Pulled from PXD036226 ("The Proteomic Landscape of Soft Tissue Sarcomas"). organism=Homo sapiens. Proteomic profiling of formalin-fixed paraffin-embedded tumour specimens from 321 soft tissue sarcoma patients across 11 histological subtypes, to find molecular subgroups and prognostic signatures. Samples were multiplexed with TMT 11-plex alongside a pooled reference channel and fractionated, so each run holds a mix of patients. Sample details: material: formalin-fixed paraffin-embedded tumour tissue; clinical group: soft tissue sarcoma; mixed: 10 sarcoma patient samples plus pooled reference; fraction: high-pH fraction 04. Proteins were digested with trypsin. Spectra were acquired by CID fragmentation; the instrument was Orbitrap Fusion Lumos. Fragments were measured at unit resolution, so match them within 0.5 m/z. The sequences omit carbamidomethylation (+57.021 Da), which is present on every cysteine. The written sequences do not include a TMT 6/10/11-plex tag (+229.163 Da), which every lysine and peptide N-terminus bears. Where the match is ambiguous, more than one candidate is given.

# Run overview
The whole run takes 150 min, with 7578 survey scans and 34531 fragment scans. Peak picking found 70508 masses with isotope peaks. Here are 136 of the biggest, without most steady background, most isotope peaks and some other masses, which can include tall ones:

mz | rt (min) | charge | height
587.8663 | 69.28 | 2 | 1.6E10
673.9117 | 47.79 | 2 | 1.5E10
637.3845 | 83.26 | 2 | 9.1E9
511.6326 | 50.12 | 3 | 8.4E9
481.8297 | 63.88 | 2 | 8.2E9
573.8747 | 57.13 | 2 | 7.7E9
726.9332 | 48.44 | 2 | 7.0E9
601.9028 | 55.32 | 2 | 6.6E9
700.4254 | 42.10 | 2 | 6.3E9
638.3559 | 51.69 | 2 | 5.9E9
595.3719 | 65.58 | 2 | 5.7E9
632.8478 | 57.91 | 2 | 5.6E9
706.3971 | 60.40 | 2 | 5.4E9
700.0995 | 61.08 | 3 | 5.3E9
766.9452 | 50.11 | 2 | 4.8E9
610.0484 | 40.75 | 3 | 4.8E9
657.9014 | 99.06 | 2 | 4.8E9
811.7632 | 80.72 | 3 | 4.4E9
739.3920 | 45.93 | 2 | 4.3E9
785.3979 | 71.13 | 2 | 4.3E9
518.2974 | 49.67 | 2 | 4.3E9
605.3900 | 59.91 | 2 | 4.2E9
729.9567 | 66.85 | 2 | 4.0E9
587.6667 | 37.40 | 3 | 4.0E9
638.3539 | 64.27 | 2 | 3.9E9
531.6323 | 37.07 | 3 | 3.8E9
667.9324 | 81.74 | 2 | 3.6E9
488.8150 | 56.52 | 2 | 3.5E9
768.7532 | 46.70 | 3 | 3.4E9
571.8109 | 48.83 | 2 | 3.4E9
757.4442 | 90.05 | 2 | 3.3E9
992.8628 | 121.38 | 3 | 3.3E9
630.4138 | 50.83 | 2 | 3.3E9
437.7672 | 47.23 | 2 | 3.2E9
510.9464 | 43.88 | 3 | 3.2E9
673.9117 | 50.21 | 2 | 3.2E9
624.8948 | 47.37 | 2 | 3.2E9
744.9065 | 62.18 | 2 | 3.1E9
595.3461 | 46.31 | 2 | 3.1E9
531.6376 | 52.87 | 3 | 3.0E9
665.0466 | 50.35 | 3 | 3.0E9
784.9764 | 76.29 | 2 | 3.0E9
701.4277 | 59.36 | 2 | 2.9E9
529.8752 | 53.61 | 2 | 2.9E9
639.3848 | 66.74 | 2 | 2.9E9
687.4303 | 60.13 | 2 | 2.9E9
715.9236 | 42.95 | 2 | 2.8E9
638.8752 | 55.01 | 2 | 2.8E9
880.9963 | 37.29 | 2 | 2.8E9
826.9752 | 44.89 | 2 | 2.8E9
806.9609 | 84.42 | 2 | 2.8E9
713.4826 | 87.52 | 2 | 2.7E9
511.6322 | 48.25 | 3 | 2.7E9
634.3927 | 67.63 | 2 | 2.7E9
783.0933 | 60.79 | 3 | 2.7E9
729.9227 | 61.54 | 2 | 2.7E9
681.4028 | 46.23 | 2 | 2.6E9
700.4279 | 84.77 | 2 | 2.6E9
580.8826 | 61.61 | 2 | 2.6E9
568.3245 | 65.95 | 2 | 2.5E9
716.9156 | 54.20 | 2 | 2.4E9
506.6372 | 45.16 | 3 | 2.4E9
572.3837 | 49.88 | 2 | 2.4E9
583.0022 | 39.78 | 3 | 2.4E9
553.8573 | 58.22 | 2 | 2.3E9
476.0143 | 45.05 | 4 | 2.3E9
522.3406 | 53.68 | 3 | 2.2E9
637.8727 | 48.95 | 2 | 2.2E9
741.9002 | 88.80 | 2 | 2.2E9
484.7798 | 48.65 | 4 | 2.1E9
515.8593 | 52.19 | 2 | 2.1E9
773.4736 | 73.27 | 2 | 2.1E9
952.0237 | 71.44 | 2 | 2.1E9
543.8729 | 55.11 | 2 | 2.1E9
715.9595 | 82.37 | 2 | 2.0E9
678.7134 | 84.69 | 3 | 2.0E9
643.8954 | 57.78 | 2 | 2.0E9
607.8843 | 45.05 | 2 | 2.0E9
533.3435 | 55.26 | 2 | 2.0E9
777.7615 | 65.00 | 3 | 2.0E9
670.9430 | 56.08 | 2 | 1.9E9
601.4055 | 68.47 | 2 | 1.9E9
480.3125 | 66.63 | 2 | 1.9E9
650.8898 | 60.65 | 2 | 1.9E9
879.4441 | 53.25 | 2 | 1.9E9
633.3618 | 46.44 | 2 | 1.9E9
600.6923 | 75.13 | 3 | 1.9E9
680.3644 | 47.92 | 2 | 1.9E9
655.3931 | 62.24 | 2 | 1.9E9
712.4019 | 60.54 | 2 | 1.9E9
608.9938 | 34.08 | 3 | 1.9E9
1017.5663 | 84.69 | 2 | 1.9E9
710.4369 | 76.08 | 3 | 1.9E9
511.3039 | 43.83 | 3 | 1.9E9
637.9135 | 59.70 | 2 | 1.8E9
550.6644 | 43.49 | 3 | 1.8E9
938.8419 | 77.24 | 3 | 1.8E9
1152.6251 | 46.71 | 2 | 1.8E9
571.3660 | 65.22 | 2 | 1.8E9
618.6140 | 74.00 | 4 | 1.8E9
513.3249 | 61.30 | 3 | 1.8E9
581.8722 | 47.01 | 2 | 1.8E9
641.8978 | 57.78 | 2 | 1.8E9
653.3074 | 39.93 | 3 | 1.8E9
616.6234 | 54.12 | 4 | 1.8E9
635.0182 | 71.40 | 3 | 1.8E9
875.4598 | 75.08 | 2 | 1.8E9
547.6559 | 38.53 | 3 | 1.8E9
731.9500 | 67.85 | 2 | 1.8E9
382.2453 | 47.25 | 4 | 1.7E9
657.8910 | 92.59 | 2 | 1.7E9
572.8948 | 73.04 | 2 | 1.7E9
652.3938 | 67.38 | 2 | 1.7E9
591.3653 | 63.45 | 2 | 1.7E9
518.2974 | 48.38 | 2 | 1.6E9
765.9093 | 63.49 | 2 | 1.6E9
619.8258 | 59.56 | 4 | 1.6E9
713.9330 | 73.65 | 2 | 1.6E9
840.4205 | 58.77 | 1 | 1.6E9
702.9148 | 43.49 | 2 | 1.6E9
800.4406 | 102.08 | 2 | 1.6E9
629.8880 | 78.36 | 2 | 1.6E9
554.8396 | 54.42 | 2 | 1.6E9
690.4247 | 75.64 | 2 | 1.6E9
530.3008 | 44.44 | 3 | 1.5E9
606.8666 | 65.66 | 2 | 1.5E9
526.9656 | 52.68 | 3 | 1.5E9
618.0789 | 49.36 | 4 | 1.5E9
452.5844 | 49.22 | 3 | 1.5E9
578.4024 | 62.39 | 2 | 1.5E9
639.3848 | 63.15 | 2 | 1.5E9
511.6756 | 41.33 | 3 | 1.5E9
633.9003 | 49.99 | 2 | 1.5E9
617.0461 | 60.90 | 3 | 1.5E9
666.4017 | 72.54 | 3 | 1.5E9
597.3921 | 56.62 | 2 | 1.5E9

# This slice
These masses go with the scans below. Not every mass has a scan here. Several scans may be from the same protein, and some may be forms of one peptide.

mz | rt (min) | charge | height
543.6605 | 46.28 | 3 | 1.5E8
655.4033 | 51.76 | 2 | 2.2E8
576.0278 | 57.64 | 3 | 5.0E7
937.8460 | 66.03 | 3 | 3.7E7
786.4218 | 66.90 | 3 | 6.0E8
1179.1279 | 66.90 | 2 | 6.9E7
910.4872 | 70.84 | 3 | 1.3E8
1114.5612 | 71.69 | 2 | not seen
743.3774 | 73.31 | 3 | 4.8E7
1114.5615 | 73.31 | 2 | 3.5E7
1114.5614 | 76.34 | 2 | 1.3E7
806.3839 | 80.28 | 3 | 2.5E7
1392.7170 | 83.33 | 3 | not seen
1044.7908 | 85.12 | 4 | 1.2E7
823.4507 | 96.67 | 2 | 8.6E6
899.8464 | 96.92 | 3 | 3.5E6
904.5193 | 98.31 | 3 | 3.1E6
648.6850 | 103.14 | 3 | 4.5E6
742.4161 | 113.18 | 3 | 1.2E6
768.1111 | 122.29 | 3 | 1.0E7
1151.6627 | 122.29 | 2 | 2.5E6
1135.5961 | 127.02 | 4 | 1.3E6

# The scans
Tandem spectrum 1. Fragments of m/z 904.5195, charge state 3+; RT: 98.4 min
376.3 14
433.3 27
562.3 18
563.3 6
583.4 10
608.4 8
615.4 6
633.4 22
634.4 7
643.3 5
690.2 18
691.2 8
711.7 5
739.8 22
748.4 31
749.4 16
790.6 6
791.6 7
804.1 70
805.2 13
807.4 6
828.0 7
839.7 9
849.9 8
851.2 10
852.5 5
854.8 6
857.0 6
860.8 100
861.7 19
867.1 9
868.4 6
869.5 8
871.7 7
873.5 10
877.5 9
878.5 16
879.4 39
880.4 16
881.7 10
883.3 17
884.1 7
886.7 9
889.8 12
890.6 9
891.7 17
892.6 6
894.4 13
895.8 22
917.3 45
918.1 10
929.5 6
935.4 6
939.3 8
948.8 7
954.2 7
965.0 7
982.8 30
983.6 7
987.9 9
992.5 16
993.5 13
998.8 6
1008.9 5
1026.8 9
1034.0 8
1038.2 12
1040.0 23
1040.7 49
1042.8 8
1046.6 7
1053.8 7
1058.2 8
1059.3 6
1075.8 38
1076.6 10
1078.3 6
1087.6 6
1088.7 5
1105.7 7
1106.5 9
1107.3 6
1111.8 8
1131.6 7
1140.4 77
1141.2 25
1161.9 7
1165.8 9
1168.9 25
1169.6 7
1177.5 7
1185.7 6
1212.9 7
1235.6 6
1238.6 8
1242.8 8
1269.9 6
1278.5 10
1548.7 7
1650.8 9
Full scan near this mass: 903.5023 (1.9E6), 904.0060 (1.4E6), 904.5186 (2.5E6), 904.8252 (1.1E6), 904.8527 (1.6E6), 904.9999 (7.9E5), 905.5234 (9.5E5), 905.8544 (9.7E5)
Candidate: E[Methyl]KVGEVTYVELLMDAEGK [65%] / EKVGE[Methyl]VTYVELLMDAEGK [20%] / none of these [15%]
Peak identities, assuming the first:
  376.3 y1+
  433.3 y2+
  562.3 y3+
  563.3 y3+ 13C
  608.4 b7++
  615.4 y4-H2O+
  633.4 y4+
  634.4 y4+ 13C
  690.2 b8++
  739.8 b9++ or y11-H2O++
  748.4 y5+
  749.4 y5+ 13C
  804.1 b10++
  860.8 b11++
  869.5 b4-NH3+
  879.4 y6+
  880.4 y6+ 13C
  886.7 b4+
  917.3 b12++
  992.5 y7+
  993.5 y7+ 13C
  1040.0 b14++
  1075.8 b15++
  1087.6 y8-H2O+
  1088.7 y8-H2O+ 13C
  1105.7 y8+
  1140.4 b16++
  1168.9 b17++

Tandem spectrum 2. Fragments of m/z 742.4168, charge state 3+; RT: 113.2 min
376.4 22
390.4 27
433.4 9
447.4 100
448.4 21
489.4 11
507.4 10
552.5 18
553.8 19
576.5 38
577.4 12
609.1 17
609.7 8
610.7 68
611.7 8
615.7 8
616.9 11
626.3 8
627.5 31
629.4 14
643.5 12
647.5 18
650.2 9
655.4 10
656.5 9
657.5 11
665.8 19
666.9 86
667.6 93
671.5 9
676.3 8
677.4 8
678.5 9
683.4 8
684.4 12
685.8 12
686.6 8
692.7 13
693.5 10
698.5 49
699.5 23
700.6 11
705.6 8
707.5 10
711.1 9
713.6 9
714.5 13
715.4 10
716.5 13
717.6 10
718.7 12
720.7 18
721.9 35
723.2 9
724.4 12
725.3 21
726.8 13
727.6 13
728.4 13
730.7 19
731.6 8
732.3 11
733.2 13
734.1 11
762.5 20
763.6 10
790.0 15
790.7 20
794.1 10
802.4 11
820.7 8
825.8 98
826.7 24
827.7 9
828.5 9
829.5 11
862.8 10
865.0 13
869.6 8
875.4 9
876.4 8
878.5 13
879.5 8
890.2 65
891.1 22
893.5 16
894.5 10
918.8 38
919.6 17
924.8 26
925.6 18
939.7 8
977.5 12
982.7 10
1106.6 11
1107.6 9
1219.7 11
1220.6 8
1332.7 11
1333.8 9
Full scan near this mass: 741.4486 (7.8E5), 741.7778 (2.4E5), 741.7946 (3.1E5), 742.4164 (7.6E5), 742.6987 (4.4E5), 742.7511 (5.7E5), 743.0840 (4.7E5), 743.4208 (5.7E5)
Candidate: not identified

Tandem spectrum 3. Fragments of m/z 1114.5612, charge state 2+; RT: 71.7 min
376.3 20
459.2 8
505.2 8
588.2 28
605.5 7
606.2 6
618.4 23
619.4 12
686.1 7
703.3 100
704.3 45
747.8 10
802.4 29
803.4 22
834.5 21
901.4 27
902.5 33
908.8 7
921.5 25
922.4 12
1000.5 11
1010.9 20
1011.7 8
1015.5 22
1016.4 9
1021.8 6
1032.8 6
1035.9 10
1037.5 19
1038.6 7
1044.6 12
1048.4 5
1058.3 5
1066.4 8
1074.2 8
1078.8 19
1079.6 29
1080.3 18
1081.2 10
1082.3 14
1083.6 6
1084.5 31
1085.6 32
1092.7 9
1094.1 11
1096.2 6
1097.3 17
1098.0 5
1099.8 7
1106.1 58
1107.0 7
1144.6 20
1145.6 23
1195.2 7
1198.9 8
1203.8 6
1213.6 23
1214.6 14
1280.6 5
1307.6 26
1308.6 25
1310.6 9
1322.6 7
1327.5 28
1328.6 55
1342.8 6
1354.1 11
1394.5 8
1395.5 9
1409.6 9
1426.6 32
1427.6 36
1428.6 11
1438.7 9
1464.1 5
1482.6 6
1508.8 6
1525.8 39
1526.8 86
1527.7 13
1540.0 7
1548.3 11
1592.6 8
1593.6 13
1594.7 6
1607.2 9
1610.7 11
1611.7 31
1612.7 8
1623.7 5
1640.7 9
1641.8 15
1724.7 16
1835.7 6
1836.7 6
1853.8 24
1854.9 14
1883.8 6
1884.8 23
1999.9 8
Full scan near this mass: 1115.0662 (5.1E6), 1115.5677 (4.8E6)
Candidate: DNEN[Deamidated]VVNEYSSELEK [98%]
Peak identities:
  376.3 y1+
  459.2 b2+
  505.2 y2+
  588.2 b3+
  618.4 y3+
  686.1 b4-NH3+
  703.3 b4+
  704.3 b4+ 13C
  802.4 b5+
  834.5 y5+
  901.4 b6+
  921.5 y6+
  922.4 y6+ 13C
  1015.5 b7+
  1016.4 b7+ 13C
  1066.4 y7-H2O+
  1084.5 y7+
  1144.6 b8+
  1213.6 y8+
  1214.6 y8+ 13C
  1307.6 b9+
  1308.6 b9+ 13C
  1310.6 y9-NH3+
  1327.5 y9+
  1394.5 b10+
  1409.6 y10-NH3+
  1426.6 y10+
  1508.8 y11-NH3+
  1525.8 y11+
  1592.6 b12-H2O+
  1593.6 b12-NH3+
  1594.7 b12-NH3+ 13C
  1610.7 b12+
  1623.7 y12-NH3+
  1640.7 y12+
  1835.7 b14-NH3+
  1836.7 b14-NH3+ 13C
  1883.8 y14+

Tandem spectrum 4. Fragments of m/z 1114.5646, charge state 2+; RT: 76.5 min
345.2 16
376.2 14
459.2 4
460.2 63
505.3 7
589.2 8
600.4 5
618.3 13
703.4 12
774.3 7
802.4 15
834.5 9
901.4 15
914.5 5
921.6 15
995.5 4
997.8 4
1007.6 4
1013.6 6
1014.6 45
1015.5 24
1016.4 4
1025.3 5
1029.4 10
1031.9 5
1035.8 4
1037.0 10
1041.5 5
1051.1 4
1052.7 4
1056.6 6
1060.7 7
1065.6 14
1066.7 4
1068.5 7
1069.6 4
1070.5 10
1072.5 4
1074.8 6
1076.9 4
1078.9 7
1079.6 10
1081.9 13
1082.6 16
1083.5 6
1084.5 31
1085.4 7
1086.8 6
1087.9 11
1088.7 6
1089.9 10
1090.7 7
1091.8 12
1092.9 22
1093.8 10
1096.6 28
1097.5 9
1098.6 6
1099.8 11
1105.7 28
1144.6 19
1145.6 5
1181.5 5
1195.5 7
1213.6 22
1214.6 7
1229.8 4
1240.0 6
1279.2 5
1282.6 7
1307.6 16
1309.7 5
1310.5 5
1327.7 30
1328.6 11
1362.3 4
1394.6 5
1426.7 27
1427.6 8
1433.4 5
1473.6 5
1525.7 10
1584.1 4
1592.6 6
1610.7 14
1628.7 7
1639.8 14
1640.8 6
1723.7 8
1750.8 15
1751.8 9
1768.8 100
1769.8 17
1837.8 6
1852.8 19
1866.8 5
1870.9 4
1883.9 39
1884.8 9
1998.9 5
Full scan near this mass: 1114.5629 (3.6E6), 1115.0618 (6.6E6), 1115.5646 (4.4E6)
Same precursor as scan 3, but 5 min later. A modification may sit on another residue here, which would move the fragments between the two sites. Shared peaks include scan 3's y5+, y6+, y7+, y8+, y9+, y10+, y11+ and y14+.
Candidate: DN[Deamidated]ENVVNEYSSELEK [75%] / DNEN[Deamidated]VVNEYSSELEK [20%]
Peak identities, assuming the first:
  345.2 b1+
  376.2 y1+
  460.2 b2+
  505.3 y2+
  589.2 b3+
  600.4 y3-H2O+
  618.3 y3+
  703.4 b4+
  774.3 a5+
  802.4 b5+
  834.5 y5+
  901.4 b6+
  921.6 y6+
  1084.5 y7+
  1085.4 y7+ 13C
  1105.7 p-H2O++
  1144.6 b8+
  1145.6 b8+ 13C
  1195.5 y8-H2O+
  1213.6 y8+
  1214.6 y8+ 13C
  1307.6 b9+
  1309.7 y9-H2O+
  1310.5 y9-NH3+
  1327.7 y9+
  1328.6 y9+ 13C
  1394.6 b10+
  1426.7 y10+
  1427.6 y10+ 13C
  1525.7 y11+
  1592.6 b12-H2O+
  1610.7 b12+
  1639.8 y12+
  1640.8 y12+ 13C
  1723.7 b13+
  1750.8 y13-H2O+
  1751.8 y13-H2O+ 13C
  1768.8 y13+
  1769.8 y13+ 13C
  1852.8 b14+
  1866.8 y14-NH3+
  1883.9 y14+
  1884.8 y14+ 13C

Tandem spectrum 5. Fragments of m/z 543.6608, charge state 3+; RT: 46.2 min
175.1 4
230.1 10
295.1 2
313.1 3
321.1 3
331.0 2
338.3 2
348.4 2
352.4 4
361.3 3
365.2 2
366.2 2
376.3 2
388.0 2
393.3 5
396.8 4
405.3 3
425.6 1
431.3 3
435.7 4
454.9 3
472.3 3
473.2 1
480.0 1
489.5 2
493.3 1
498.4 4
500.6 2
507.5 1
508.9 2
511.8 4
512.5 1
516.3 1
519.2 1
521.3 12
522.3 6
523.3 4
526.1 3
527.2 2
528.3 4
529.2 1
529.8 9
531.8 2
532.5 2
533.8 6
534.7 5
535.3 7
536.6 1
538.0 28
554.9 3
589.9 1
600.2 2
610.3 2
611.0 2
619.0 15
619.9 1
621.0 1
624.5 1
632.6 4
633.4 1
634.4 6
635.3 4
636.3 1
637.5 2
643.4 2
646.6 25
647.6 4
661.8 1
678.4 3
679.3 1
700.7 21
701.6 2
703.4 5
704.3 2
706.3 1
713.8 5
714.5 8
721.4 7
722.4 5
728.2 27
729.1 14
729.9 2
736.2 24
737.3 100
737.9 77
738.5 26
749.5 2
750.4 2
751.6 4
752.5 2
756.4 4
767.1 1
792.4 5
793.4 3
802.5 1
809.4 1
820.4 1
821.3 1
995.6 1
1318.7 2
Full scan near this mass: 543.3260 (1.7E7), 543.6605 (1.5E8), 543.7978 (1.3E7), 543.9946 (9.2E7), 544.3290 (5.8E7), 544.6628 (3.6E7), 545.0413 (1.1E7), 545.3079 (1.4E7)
Candidate: YQISVNKYR [99%]
Peak identities:
  175.1 y1+
  321.1 y2-NH3+
  338.3 y2+
  348.4 y3++
  361.3 b4++
  365.2 a1+
  393.3 b1+
  405.3 y4++
  454.9 y5++
  498.4 y6++
  521.3 b2+
  538.0 p-H2O+++
  554.9 y7++
  619.0 y8++
  634.4 b3+
  646.6 b7++
  678.4 y3-NH3+
  679.3 y3-NH3+ 13C
  703.4 b4-H2O+
  704.3 b4-H2O+ 13C
  721.4 b4+
  728.2 b8++

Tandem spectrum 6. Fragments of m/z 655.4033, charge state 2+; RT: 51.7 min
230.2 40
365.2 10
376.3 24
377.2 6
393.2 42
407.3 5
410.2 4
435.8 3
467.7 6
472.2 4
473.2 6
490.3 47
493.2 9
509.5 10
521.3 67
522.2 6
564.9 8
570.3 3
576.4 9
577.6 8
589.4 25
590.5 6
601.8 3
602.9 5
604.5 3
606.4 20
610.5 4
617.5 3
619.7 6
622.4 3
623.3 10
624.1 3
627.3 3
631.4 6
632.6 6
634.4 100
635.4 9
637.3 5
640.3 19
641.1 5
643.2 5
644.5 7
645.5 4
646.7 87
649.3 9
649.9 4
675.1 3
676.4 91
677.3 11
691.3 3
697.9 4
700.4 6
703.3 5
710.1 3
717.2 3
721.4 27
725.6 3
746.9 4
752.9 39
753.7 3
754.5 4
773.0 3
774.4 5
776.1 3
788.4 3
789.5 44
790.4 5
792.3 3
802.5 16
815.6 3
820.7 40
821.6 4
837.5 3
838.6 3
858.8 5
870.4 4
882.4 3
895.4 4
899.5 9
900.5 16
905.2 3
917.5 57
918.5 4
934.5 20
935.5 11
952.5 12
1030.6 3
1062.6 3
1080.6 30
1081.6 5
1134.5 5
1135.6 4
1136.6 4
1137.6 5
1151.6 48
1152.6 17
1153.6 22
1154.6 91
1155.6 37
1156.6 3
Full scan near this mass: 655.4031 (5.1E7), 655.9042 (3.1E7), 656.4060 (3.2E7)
Relative to scan 5, the neutral mass is about 319.17 Da lighter. Shared peaks include scan 5's b1+, b2+, b3+ and b4+.
Candidate: YQISVNK [99%]
Peak identities:
  365.2 a1+
  376.3 y1+
  377.2 y1+ 13C
  393.2 b1+
  473.2 y2-NH3+
  490.3 y2+
  493.2 a2+
  521.3 b2+
  522.2 b2+ 13C
  589.4 y3+
  590.5 y3+ 13C
  606.4 a3+
  634.4 b3+
  635.4 b3+ 13C
  646.7 p-H2O++
  676.4 y4+
  677.3 y4+ 13C
  703.3 b4-H2O+
  721.4 b4+
  789.5 y5+
  790.4 y5+ 13C
  802.5 b5-H2O+
  899.5 y6-H2O+
  900.5 y6-NH3+
  917.5 y6+
  918.5 y6+ 13C
  934.5 b6+
  935.5 b6+ 13C

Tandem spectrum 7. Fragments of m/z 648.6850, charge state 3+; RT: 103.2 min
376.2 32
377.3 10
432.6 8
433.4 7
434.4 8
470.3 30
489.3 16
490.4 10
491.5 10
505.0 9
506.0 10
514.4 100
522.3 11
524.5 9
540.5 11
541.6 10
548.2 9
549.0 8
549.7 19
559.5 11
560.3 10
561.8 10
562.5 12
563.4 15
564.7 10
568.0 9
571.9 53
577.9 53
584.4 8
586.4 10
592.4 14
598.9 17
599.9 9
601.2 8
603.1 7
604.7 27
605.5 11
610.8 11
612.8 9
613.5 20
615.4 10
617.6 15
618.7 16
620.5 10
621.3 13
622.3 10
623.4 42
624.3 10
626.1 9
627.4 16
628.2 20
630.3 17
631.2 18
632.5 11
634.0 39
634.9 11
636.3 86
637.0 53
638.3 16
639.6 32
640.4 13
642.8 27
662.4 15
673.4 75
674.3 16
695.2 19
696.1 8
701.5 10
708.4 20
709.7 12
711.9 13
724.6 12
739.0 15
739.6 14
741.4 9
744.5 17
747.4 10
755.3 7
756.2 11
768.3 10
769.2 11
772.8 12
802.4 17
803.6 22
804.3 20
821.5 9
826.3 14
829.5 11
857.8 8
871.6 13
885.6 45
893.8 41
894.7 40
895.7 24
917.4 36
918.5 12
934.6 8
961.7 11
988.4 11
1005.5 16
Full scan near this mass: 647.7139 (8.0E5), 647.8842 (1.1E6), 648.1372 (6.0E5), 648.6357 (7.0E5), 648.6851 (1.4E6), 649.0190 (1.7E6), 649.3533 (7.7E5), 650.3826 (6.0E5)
Candidate: GLGTDEDAIISVLAYR, carrying a sodium ion in place of a proton (+21.982 Da) at an undetermined site [90%]
Peak identities:
  506.0 b8++
  522.3 y4+
  562.5 b9++
  571.9 y10++
  621.3 y5+
  636.3 y11++
  662.4 b11++
  673.4 b5+
  674.3 b5+ 13C
  708.4 y6+
  711.9 b12++
  744.5 y13++
  802.4 b6+
  821.5 y7+
  829.5 y15++
  885.6 b15++
  934.6 y8+
  1005.5 y9+

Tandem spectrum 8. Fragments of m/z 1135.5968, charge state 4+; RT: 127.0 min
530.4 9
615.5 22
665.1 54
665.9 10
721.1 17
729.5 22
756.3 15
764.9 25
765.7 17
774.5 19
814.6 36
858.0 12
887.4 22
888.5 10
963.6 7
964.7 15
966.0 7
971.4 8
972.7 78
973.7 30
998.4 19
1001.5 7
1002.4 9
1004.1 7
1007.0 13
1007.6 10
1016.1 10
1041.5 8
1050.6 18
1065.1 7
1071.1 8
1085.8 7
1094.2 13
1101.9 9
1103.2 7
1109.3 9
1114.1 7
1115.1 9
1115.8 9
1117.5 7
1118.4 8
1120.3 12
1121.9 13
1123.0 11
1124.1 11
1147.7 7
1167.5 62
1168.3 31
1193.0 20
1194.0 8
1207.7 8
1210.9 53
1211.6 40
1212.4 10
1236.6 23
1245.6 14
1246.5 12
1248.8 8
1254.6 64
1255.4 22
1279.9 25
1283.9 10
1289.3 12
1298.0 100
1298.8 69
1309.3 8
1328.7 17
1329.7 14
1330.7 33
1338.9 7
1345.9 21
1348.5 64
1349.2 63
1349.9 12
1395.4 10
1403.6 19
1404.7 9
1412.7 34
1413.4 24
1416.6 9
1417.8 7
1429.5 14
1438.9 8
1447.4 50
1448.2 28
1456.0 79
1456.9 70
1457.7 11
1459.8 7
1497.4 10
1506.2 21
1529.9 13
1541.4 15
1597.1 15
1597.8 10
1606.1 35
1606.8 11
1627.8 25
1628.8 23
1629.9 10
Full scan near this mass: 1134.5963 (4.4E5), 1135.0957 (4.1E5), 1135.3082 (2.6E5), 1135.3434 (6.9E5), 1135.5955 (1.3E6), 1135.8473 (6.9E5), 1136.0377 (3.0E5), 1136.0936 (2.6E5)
Candidate: no peptide assigned

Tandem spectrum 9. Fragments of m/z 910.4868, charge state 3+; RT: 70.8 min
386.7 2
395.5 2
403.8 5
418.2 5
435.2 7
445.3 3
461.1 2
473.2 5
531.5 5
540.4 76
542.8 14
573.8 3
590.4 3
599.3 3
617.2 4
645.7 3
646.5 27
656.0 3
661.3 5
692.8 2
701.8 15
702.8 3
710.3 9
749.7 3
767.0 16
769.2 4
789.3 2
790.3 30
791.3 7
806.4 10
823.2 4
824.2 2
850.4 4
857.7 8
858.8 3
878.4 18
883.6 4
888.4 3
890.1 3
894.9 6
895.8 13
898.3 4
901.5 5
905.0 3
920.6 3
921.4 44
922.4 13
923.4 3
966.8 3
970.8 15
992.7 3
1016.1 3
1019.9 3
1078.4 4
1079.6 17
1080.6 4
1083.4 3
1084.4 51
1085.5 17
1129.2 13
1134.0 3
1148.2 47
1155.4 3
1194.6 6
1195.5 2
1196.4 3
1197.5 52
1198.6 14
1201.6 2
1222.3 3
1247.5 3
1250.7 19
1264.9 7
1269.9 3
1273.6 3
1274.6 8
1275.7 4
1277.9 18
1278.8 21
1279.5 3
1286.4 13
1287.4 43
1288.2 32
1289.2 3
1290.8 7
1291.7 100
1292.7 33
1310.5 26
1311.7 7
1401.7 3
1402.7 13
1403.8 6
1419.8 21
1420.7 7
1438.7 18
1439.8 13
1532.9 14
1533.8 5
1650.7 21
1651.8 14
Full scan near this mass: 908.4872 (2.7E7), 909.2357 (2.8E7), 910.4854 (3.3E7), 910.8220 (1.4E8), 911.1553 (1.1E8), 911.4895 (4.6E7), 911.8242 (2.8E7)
Candidate: no confident match

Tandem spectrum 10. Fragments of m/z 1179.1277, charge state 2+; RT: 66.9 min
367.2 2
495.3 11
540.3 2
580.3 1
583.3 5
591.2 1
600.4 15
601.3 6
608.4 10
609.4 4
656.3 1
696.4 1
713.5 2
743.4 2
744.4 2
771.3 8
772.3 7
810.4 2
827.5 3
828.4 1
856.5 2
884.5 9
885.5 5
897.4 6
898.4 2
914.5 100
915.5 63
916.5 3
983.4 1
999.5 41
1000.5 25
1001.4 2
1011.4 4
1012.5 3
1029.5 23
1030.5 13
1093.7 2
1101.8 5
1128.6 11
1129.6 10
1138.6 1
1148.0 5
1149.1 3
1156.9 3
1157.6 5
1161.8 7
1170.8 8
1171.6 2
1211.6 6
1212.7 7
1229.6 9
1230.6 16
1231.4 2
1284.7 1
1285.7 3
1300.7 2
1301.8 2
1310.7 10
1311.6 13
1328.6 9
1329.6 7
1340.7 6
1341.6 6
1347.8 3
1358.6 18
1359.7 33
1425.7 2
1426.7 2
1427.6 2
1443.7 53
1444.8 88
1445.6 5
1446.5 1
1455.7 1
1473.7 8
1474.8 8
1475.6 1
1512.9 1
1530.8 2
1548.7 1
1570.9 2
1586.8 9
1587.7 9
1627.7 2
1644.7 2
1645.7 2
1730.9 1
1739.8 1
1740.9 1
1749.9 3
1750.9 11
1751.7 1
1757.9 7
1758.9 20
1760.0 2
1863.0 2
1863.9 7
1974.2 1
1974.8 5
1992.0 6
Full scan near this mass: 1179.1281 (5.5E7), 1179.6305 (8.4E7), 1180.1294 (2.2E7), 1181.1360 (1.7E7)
Candidate: HQLYIDETVN[Deamidated]SNIPTNLR [99%]
Peak identities:
  495.3 b2+
  583.3 y5-NH3+
  600.4 y5+
  601.3 y5+ 13C
  608.4 b3+
  609.4 b3+ 13C
  713.5 y6+
  771.3 b4+
  827.5 y7+
  828.4 y7+ 13C
  884.5 b5+
  885.5 b5+ 13C
  897.4 y8-NH3+
  898.4 y8-NH3+ 13C
  914.5 y8+
  915.5 y8+ 13C
  999.5 b6+
  1000.5 b6+ 13C
  1011.4 y9-H2O+
  1029.5 y9+
  1030.5 y9+ 13C
  1128.6 b7+ or y10+
  1229.6 b8+ or y11+
  1310.7 b9-H2O+
  1311.6 b9-NH3+
  1328.6 b9+
  1329.6 b9+ 13C
  1340.7 y12-H2O+
  1341.6 y12-NH3+
  1358.6 y12+
  1425.7 b10-H2O+
  1426.7 b10-NH3+
  1427.6 b10-NH3+ 13C
  1443.7 b10+
  1473.7 y13+
  1474.8 y13+ 13C
  1530.8 b11+
  1586.8 y14+
  1587.7 y14+ 13C
  1627.7 b12-NH3+
  1739.8 b13-H2O+
  1749.9 y15+
  1757.9 b13+

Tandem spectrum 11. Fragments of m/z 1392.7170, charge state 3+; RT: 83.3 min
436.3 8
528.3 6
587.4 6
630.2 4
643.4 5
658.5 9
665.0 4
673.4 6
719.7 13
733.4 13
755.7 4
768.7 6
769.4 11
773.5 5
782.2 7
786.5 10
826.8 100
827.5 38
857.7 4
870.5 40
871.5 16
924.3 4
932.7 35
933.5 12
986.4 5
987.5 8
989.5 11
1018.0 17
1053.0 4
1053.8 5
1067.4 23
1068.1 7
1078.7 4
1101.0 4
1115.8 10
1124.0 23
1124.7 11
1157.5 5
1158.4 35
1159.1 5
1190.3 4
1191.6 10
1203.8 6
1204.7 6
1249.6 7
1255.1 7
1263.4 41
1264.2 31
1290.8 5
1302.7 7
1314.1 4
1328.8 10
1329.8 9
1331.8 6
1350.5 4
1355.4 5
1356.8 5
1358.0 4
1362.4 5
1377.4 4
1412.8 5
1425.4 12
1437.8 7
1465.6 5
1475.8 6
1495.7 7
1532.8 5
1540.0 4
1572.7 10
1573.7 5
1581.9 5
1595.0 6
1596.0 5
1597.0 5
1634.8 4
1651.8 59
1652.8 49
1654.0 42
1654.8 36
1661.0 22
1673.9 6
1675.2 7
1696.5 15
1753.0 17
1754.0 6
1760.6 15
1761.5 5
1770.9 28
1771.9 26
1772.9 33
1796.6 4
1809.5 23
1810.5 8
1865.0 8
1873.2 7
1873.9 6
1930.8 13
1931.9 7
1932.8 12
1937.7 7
Candidate: KAPDAGGCLHADPDLGVLCPTGCQLQEALLQQER [99%]
Peak identities:
  528.3 b7++
  587.4 b1+
  658.5 b2+
  665.0 b9++
  673.4 y5+
  733.4 b10++
  755.7 b3+
  769.4 y6-NH3+ or b11++
  786.5 y6+
  826.8 b12++
  857.7 y7+
  870.5 b4+
  871.5 b4+ 13C
  932.7 b14++
  986.4 y8+
  989.5 b15++
  1018.0 b16++
  1067.4 b17++
  1124.0 b18++
  1203.8 b19++
  1263.4 y22++
  1302.7 b21++
  1328.8 b9+
  1329.8 b9+ 13C
  1572.7 y13+
  1573.7 y13+ 13C
  1634.8 b12-NH3+
  1651.8 b12+
  1652.8 b12+ 13C
  1673.9 y14+
  1770.9 y15+
  1771.9 y15+ 13C
  1873.2 b31++
  1930.8 y16+
  1931.9 y16+ 13C

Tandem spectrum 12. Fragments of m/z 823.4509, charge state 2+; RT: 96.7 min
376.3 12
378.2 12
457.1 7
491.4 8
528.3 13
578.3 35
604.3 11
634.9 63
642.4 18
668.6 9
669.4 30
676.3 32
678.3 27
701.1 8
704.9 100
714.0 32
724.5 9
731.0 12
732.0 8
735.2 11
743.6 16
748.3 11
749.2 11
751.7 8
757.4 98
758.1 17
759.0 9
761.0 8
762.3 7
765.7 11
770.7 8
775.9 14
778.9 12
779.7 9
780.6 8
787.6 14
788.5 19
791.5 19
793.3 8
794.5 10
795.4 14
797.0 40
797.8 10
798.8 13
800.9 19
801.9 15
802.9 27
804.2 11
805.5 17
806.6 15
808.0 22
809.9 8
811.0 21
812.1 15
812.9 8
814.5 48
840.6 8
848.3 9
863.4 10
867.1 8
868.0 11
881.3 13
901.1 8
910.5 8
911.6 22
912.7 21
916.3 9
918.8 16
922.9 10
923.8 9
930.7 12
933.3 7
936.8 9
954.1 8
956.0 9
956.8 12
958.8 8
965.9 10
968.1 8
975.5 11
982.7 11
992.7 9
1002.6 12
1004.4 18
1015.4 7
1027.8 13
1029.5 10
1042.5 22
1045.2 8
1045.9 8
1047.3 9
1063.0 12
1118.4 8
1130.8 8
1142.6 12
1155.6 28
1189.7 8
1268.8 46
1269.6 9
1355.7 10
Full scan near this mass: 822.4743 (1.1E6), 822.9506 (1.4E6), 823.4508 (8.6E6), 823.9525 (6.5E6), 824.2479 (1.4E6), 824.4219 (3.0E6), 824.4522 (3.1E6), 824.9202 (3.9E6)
Candidate: NIANPTAMLLSASN [99%]
Peak identities:
  378.2 y4+
  457.1 b2+
  491.4 y5+
  528.3 b3+
  604.3 y6+
  642.4 b4+
  735.2 y7+
  814.5 p-H2O++
  840.6 b6+
  911.6 b7+
  1004.4 y10+
  1042.5 b8+
  1118.4 y11+
  1155.6 b9+
  1189.7 y12+
  1268.8 b10+
  1269.6 b10+ 13C
  1355.7 b11+

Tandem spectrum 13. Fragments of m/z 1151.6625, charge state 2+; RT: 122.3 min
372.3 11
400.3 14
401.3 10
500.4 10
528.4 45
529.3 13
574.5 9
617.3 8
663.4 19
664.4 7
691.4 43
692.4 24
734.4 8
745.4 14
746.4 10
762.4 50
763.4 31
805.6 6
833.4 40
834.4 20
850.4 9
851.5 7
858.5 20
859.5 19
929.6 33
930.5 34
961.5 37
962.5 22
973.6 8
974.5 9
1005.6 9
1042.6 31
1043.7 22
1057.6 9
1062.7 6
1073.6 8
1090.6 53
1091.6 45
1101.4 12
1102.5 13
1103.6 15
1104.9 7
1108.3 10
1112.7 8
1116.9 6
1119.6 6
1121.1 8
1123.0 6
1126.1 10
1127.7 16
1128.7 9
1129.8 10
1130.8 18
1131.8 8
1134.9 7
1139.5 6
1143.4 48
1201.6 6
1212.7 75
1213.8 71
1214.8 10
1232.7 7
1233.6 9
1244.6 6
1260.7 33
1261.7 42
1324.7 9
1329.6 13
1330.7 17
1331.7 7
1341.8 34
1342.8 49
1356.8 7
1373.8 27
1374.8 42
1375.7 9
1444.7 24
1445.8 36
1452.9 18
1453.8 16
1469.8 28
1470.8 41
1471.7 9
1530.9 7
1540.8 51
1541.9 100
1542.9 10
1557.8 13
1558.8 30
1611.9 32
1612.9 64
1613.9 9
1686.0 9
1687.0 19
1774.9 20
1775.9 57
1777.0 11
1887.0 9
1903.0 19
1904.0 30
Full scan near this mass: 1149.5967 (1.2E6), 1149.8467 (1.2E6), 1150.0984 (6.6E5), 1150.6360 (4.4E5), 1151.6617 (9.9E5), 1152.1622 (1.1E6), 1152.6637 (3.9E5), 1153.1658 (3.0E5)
Candidate: GLQYAAQEGLLALQSELLR [99%]
Peak identities:
  372.3 a2+
  400.3 b2+
  401.3 y3+
  500.4 a3+
  528.4 b3+
  529.3 b3+ 13C
  617.3 y5+
  663.4 a4+
  691.4 b4+
  692.4 b4+ 13C
  734.4 a5+
  745.4 y6+ or b5-NH3+
  762.4 b5+
  763.4 b5+ 13C
  805.6 a6+
  833.4 b6+
  834.4 b6+ 13C
  858.5 y7+
  929.6 y8+
  961.5 b7+
  962.5 b7+ 13C
  1042.6 y9+
  1043.7 y9+ 13C
  1062.7 a8+
  1073.6 b8-NH3+
  1090.6 b8+
  1091.6 b8+ 13C
  1119.6 a9+
  1212.7 y11+
  1213.8 y11+ 13C
  1232.7 a10+
  1260.7 b10+
  1324.7 y12-NH3+
  1341.8 y12+
  1356.8 b11-NH3+
  1373.8 b11+
  1444.7 b12+
  1469.8 y13+
  1540.8 y14+
  1557.8 b13+
  1611.9 y15+
  1686.0 b14+
  1774.9 y16+
  1903.0 y17+

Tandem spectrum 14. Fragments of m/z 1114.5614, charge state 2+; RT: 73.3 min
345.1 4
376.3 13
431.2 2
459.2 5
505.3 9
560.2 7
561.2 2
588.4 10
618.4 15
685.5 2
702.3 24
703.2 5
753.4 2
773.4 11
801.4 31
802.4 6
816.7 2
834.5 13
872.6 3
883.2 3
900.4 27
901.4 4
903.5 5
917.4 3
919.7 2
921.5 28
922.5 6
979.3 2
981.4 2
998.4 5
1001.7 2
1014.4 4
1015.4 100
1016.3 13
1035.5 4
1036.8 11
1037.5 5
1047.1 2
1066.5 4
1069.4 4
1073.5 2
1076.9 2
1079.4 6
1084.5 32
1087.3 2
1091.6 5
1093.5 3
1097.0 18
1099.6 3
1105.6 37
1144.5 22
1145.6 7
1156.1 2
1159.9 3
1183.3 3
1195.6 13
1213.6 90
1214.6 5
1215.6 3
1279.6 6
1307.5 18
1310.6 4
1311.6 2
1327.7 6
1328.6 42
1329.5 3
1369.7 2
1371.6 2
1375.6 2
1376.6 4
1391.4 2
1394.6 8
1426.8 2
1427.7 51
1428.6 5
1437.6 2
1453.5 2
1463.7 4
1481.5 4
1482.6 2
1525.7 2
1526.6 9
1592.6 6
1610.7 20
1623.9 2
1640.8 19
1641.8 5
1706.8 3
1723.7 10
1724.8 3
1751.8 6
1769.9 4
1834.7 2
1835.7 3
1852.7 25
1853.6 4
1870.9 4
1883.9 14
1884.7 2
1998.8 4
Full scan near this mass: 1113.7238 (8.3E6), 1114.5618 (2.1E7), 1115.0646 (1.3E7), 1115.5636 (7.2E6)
The same precursor as scan 3, but 2 min later. A modification may sit on another residue here, which would move the fragments between the two sites. Shared peaks include scan 3's y2+, y3+, y5+, y6+, y7+, y8+, y12+ and y14+.
Candidate: DNENVVN[Deamidated]EYSSELEK [99%]
Peak identities:
  345.1 b1+
  376.3 y1+
  431.2 a2+
  459.2 b2+
  505.3 y2+
  560.2 a3+
  588.4 b3+
  618.4 y3+
  702.3 b4+
  703.2 b4+ 13C
  773.4 a5+
  801.4 b5+
  802.4 b5+ 13C
  834.5 y5+
  872.6 a6+
  900.4 b6+
  901.4 b6+ 13C
  903.5 y6-H2O+
  921.5 y6+
  922.5 y6+ 13C
  998.4 b7-NH3+
  1015.4 b7+
  1016.3 b7+ 13C
  1066.5 y7-H2O+
  1084.5 y7+
  1105.6 p-H2O++
  1144.5 b8+
  1145.6 b8+ 13C
  1195.6 y8-H2O+
  1213.6 y8+
  1214.6 y8+ 13C
  1279.6 a9+
  1307.5 b9+
  1310.6 y9-H2O+
  1328.6 y9+
  1329.5 y9+ 13C
  1376.6 b10-H2O+
  1394.6 b10+
  1427.7 y10+
  1428.6 y10+ 13C
  1463.7 b11-H2O+
  1481.5 b11+
  1482.6 b11+ 13C
  1526.6 y11+
  1592.6 b12-H2O+
  1610.7 b12+
  1640.8 y12+
  1641.8 y12+ 13C
  1706.8 b13-NH3+
  1723.7 b13+
  1724.8 b13+ 13C
  1751.8 y13-H2O+
  1769.9 y13+
  1834.7 b14-H2O+
  1852.7 b14+
  1853.6 b14+ 13C
  1883.9 y14+
  1884.7 y14+ 13C

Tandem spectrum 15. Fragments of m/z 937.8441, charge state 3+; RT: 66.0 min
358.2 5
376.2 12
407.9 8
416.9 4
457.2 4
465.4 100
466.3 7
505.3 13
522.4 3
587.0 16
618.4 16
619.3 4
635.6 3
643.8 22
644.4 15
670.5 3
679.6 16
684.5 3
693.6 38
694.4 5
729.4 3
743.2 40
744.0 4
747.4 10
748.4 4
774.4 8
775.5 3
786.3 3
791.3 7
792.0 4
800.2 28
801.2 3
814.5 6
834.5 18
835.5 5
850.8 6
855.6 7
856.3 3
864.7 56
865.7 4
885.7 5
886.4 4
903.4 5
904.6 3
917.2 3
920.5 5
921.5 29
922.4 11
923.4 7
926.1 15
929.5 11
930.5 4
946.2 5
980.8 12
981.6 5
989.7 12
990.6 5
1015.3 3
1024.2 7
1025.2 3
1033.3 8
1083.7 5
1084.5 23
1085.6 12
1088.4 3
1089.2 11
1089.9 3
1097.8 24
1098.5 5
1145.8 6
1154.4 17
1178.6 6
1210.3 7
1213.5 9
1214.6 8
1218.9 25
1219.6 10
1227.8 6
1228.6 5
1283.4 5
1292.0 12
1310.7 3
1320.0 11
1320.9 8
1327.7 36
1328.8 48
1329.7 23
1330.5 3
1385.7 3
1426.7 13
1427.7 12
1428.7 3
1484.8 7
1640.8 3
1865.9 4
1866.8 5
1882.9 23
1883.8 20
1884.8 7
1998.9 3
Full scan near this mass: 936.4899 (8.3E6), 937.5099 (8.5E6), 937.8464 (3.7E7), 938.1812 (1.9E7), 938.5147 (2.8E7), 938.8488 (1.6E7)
Against scan 14, the neutral mass is about 583.40 Da heavier. The peaks in common include that scan's y1+, y2+, y3+, y5+, y6+, y7+ and y8+.
Candidate: QVKDNENVVNEYSSELEK [99%]
Peak identities:
  358.2 b1+
  376.2 y1+
  407.9 b3++
  457.2 b2+
  465.4 b4++
  505.3 y2+
  522.4 b5++
  587.0 b6++
  618.4 y3+
  619.3 y3+ 13C
  643.8 b7++
  693.6 b8++
  729.4 y4-H2O+
  743.2 b9++
  747.4 y4+
  748.4 y4+ 13C
  800.2 b10++
  814.5 b3+
  834.5 y5+
  835.5 y5+ 13C
  864.7 b11++
  921.5 y6+
  922.4 y6+ 13C
  929.5 b4+
  930.5 b4+ 13C
  946.2 b12++
  980.8 b13-H2O++
  989.7 b13++
  1033.3 b14++
  1084.5 y7+
  1085.6 y7+ 13C
  1097.8 b15++
  1154.4 b16++
  1213.5 y8+
  1214.6 y8+ 13C
  1218.9 b17++ or y17-H2O++
  1227.8 y17++
  1327.7 y9+
  1385.7 b8+
  1426.7 y10+
  1427.7 y10+ 13C
  1484.8 b9+
  1865.9 y14-NH3+
  1866.8 y14-NH3+ 13C
  1882.9 y14+
  1883.8 y14+ 13C

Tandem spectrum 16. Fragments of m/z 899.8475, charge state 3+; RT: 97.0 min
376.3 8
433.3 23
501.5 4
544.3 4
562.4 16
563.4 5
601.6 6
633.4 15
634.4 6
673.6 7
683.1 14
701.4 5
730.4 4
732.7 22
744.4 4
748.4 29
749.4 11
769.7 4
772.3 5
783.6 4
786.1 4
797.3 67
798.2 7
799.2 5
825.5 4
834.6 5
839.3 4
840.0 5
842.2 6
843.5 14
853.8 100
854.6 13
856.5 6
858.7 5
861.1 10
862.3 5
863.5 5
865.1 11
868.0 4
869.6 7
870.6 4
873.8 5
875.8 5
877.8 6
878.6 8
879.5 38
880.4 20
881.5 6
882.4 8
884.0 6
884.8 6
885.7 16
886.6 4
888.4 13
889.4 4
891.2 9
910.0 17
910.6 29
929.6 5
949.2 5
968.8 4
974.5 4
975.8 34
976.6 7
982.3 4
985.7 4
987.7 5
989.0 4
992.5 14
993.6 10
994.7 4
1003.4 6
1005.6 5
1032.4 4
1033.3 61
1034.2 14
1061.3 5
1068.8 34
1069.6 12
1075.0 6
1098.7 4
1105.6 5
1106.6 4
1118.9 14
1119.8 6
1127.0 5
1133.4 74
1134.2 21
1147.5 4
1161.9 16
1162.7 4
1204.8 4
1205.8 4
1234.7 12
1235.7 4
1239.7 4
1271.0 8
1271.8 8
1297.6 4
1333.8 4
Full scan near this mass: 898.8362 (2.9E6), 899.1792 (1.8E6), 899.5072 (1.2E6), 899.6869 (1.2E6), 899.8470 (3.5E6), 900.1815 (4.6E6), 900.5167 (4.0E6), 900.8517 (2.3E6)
Candidate: EKVGEVTYVELLMDAEGK [99%]
Peak identities:
  376.3 y1+
  433.3 y2+
  562.4 y3+
  563.4 y3+ 13C
  633.4 y4+
  634.4 y4+ 13C
  683.1 b8++
  730.4 y5-H2O+
  732.7 b9++
  748.4 y5+
  749.4 y5+ 13C
  797.3 b10++
  853.8 b11++
  879.5 y6+
  880.4 y6+ 13C
  910.0 b12++
  974.5 y7-H2O+
  975.8 b13++
  992.5 y7+
  993.6 y7+ 13C
  1033.3 b14++
  1068.8 b15++
  1105.6 y8+
  1133.4 b16++
  1161.9 b17++
  1234.7 y9+
  1235.7 y9+ 13C
  1333.8 y10+

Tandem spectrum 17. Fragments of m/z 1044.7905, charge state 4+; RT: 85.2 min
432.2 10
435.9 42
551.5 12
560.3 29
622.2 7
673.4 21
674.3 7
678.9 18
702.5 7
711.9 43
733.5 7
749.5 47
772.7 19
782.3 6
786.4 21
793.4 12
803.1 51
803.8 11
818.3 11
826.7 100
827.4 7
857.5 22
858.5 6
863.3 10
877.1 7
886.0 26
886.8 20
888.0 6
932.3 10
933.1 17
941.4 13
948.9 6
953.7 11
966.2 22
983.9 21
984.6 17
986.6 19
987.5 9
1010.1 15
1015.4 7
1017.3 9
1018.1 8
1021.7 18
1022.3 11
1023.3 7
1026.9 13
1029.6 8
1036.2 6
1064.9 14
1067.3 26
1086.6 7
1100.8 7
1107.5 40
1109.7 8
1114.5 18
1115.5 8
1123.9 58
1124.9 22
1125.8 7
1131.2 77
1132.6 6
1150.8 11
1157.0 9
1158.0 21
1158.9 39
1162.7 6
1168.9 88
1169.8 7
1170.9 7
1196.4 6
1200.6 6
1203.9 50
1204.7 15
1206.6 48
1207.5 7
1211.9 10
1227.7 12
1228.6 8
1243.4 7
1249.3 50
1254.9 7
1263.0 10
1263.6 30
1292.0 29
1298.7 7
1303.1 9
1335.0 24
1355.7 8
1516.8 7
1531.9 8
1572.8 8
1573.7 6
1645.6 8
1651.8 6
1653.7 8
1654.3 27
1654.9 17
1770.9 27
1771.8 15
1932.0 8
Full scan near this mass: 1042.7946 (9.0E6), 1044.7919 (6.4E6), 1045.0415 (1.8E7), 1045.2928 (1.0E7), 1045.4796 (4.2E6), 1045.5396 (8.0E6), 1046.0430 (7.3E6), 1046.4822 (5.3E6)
The same neutral mass as scan 11, in a different charge state, but 2 min later. Recurring here: scan 11's b21++, y5+, y6+, y7+, y8+, y13+, y15+ and y22++.
Candidate: KAPDAGGCLHADPDLGVLCPTGCQLQEALLQQER [99%]
Peak identities:
  432.2 y3+
  435.9 b4++
  560.3 y4+
  673.4 y5+
  674.3 y5+ 13C
  711.9 b17+++
  733.5 b10++
  749.5 b18+++
  786.4 y6+
  803.1 b19+++
  826.7 b12++
  857.5 y7+
  858.5 y7+ 13C
  886.0 y15++
  941.4 b5+ or b23+++
  966.2 y16++
  983.9 b24+++
  986.6 y8+
  987.5 y8+ 13C
  1021.7 b25+++
  1022.3 y17++
  1067.3 b17++
  1100.8 y19++
  1107.5 b27+++
  1114.5 y9+
  1115.5 y9+ 13C
  1123.9 b18++
  1131.2 b28+++
  1157.0 y20++
  1168.9 b29+++
  1203.9 b19++
  1206.6 b30+++
  1227.7 y10+
  1228.6 y10+ 13C
  1249.3 b31+++
  1263.0 y22++
  1292.0 b32+++
  1303.1 b21++
  1335.0 b33+++
  1355.7 y11+
  1531.9 b25++
  1572.8 y13+
  1573.7 y13+ 13C
  1651.8 b12+
  1653.7 y30++
  1770.9 y15+
  1771.8 y15+ 13C

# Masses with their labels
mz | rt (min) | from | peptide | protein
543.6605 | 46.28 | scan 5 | YQISVNKYR | FGB
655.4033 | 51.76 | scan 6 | YQISVNK | FGB
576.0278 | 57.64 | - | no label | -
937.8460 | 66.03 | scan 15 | QVKDNENVVNEYSSELEK | FGB
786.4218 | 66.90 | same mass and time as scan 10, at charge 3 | HQLYIDETVN[Deamidated]SNIPTNLR | FGB
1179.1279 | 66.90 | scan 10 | HQLYIDETVN[Deamidated]SNIPTNLR | FGB
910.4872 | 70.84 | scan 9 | no label | -
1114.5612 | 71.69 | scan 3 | DNEN[Deamidated]VVNEYSSELEK | FGB
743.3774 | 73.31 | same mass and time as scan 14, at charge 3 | DNENVVN[Deamidated]EYSSELEK | FGB
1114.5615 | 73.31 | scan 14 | DNENVVN[Deamidated]EYSSELEK | FGB
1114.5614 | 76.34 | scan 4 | DN[Deamidated]ENVVNEYSSELEK (site uncertain) | FGB
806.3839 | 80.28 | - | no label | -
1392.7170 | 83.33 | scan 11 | KAPDAGGCLHADPDLGVLCPTGCQLQEALLQQER | FGB
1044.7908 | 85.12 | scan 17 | KAPDAGGCLHADPDLGVLCPTGCQLQEALLQQER | FGB
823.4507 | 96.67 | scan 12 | NIANPTAMLLSASN | IDH3B
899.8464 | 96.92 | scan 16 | EKVGEVTYVELLMDAEGK | HNRNPM
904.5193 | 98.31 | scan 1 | E[Methyl]KVGEVTYVELLMDAEGK (site uncertain) | HNRNPM
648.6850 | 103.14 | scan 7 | GLGTDEDAIISVLAYR plus a sodium ion in place of a proton (+21.982 Da), site not determined | ANXA4
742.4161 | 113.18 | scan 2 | no label | -
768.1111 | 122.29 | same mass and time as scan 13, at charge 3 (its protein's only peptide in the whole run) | GLQYAAQEGLLALQSELLR | LBP (rests on one peptide)
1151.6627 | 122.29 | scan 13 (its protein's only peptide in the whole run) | GLQYAAQEGLLALQSELLR | LBP (rests on one peptide)
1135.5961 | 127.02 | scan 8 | no label | -

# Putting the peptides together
- Scans 3, 4, 5, 6, 10, 11, 14, 15 and 17: 6 peptides of Fibrinogen beta chain (FGB, P02675). These scans cover residues 88-121, 161-196 and 368-376 of its 491 residues.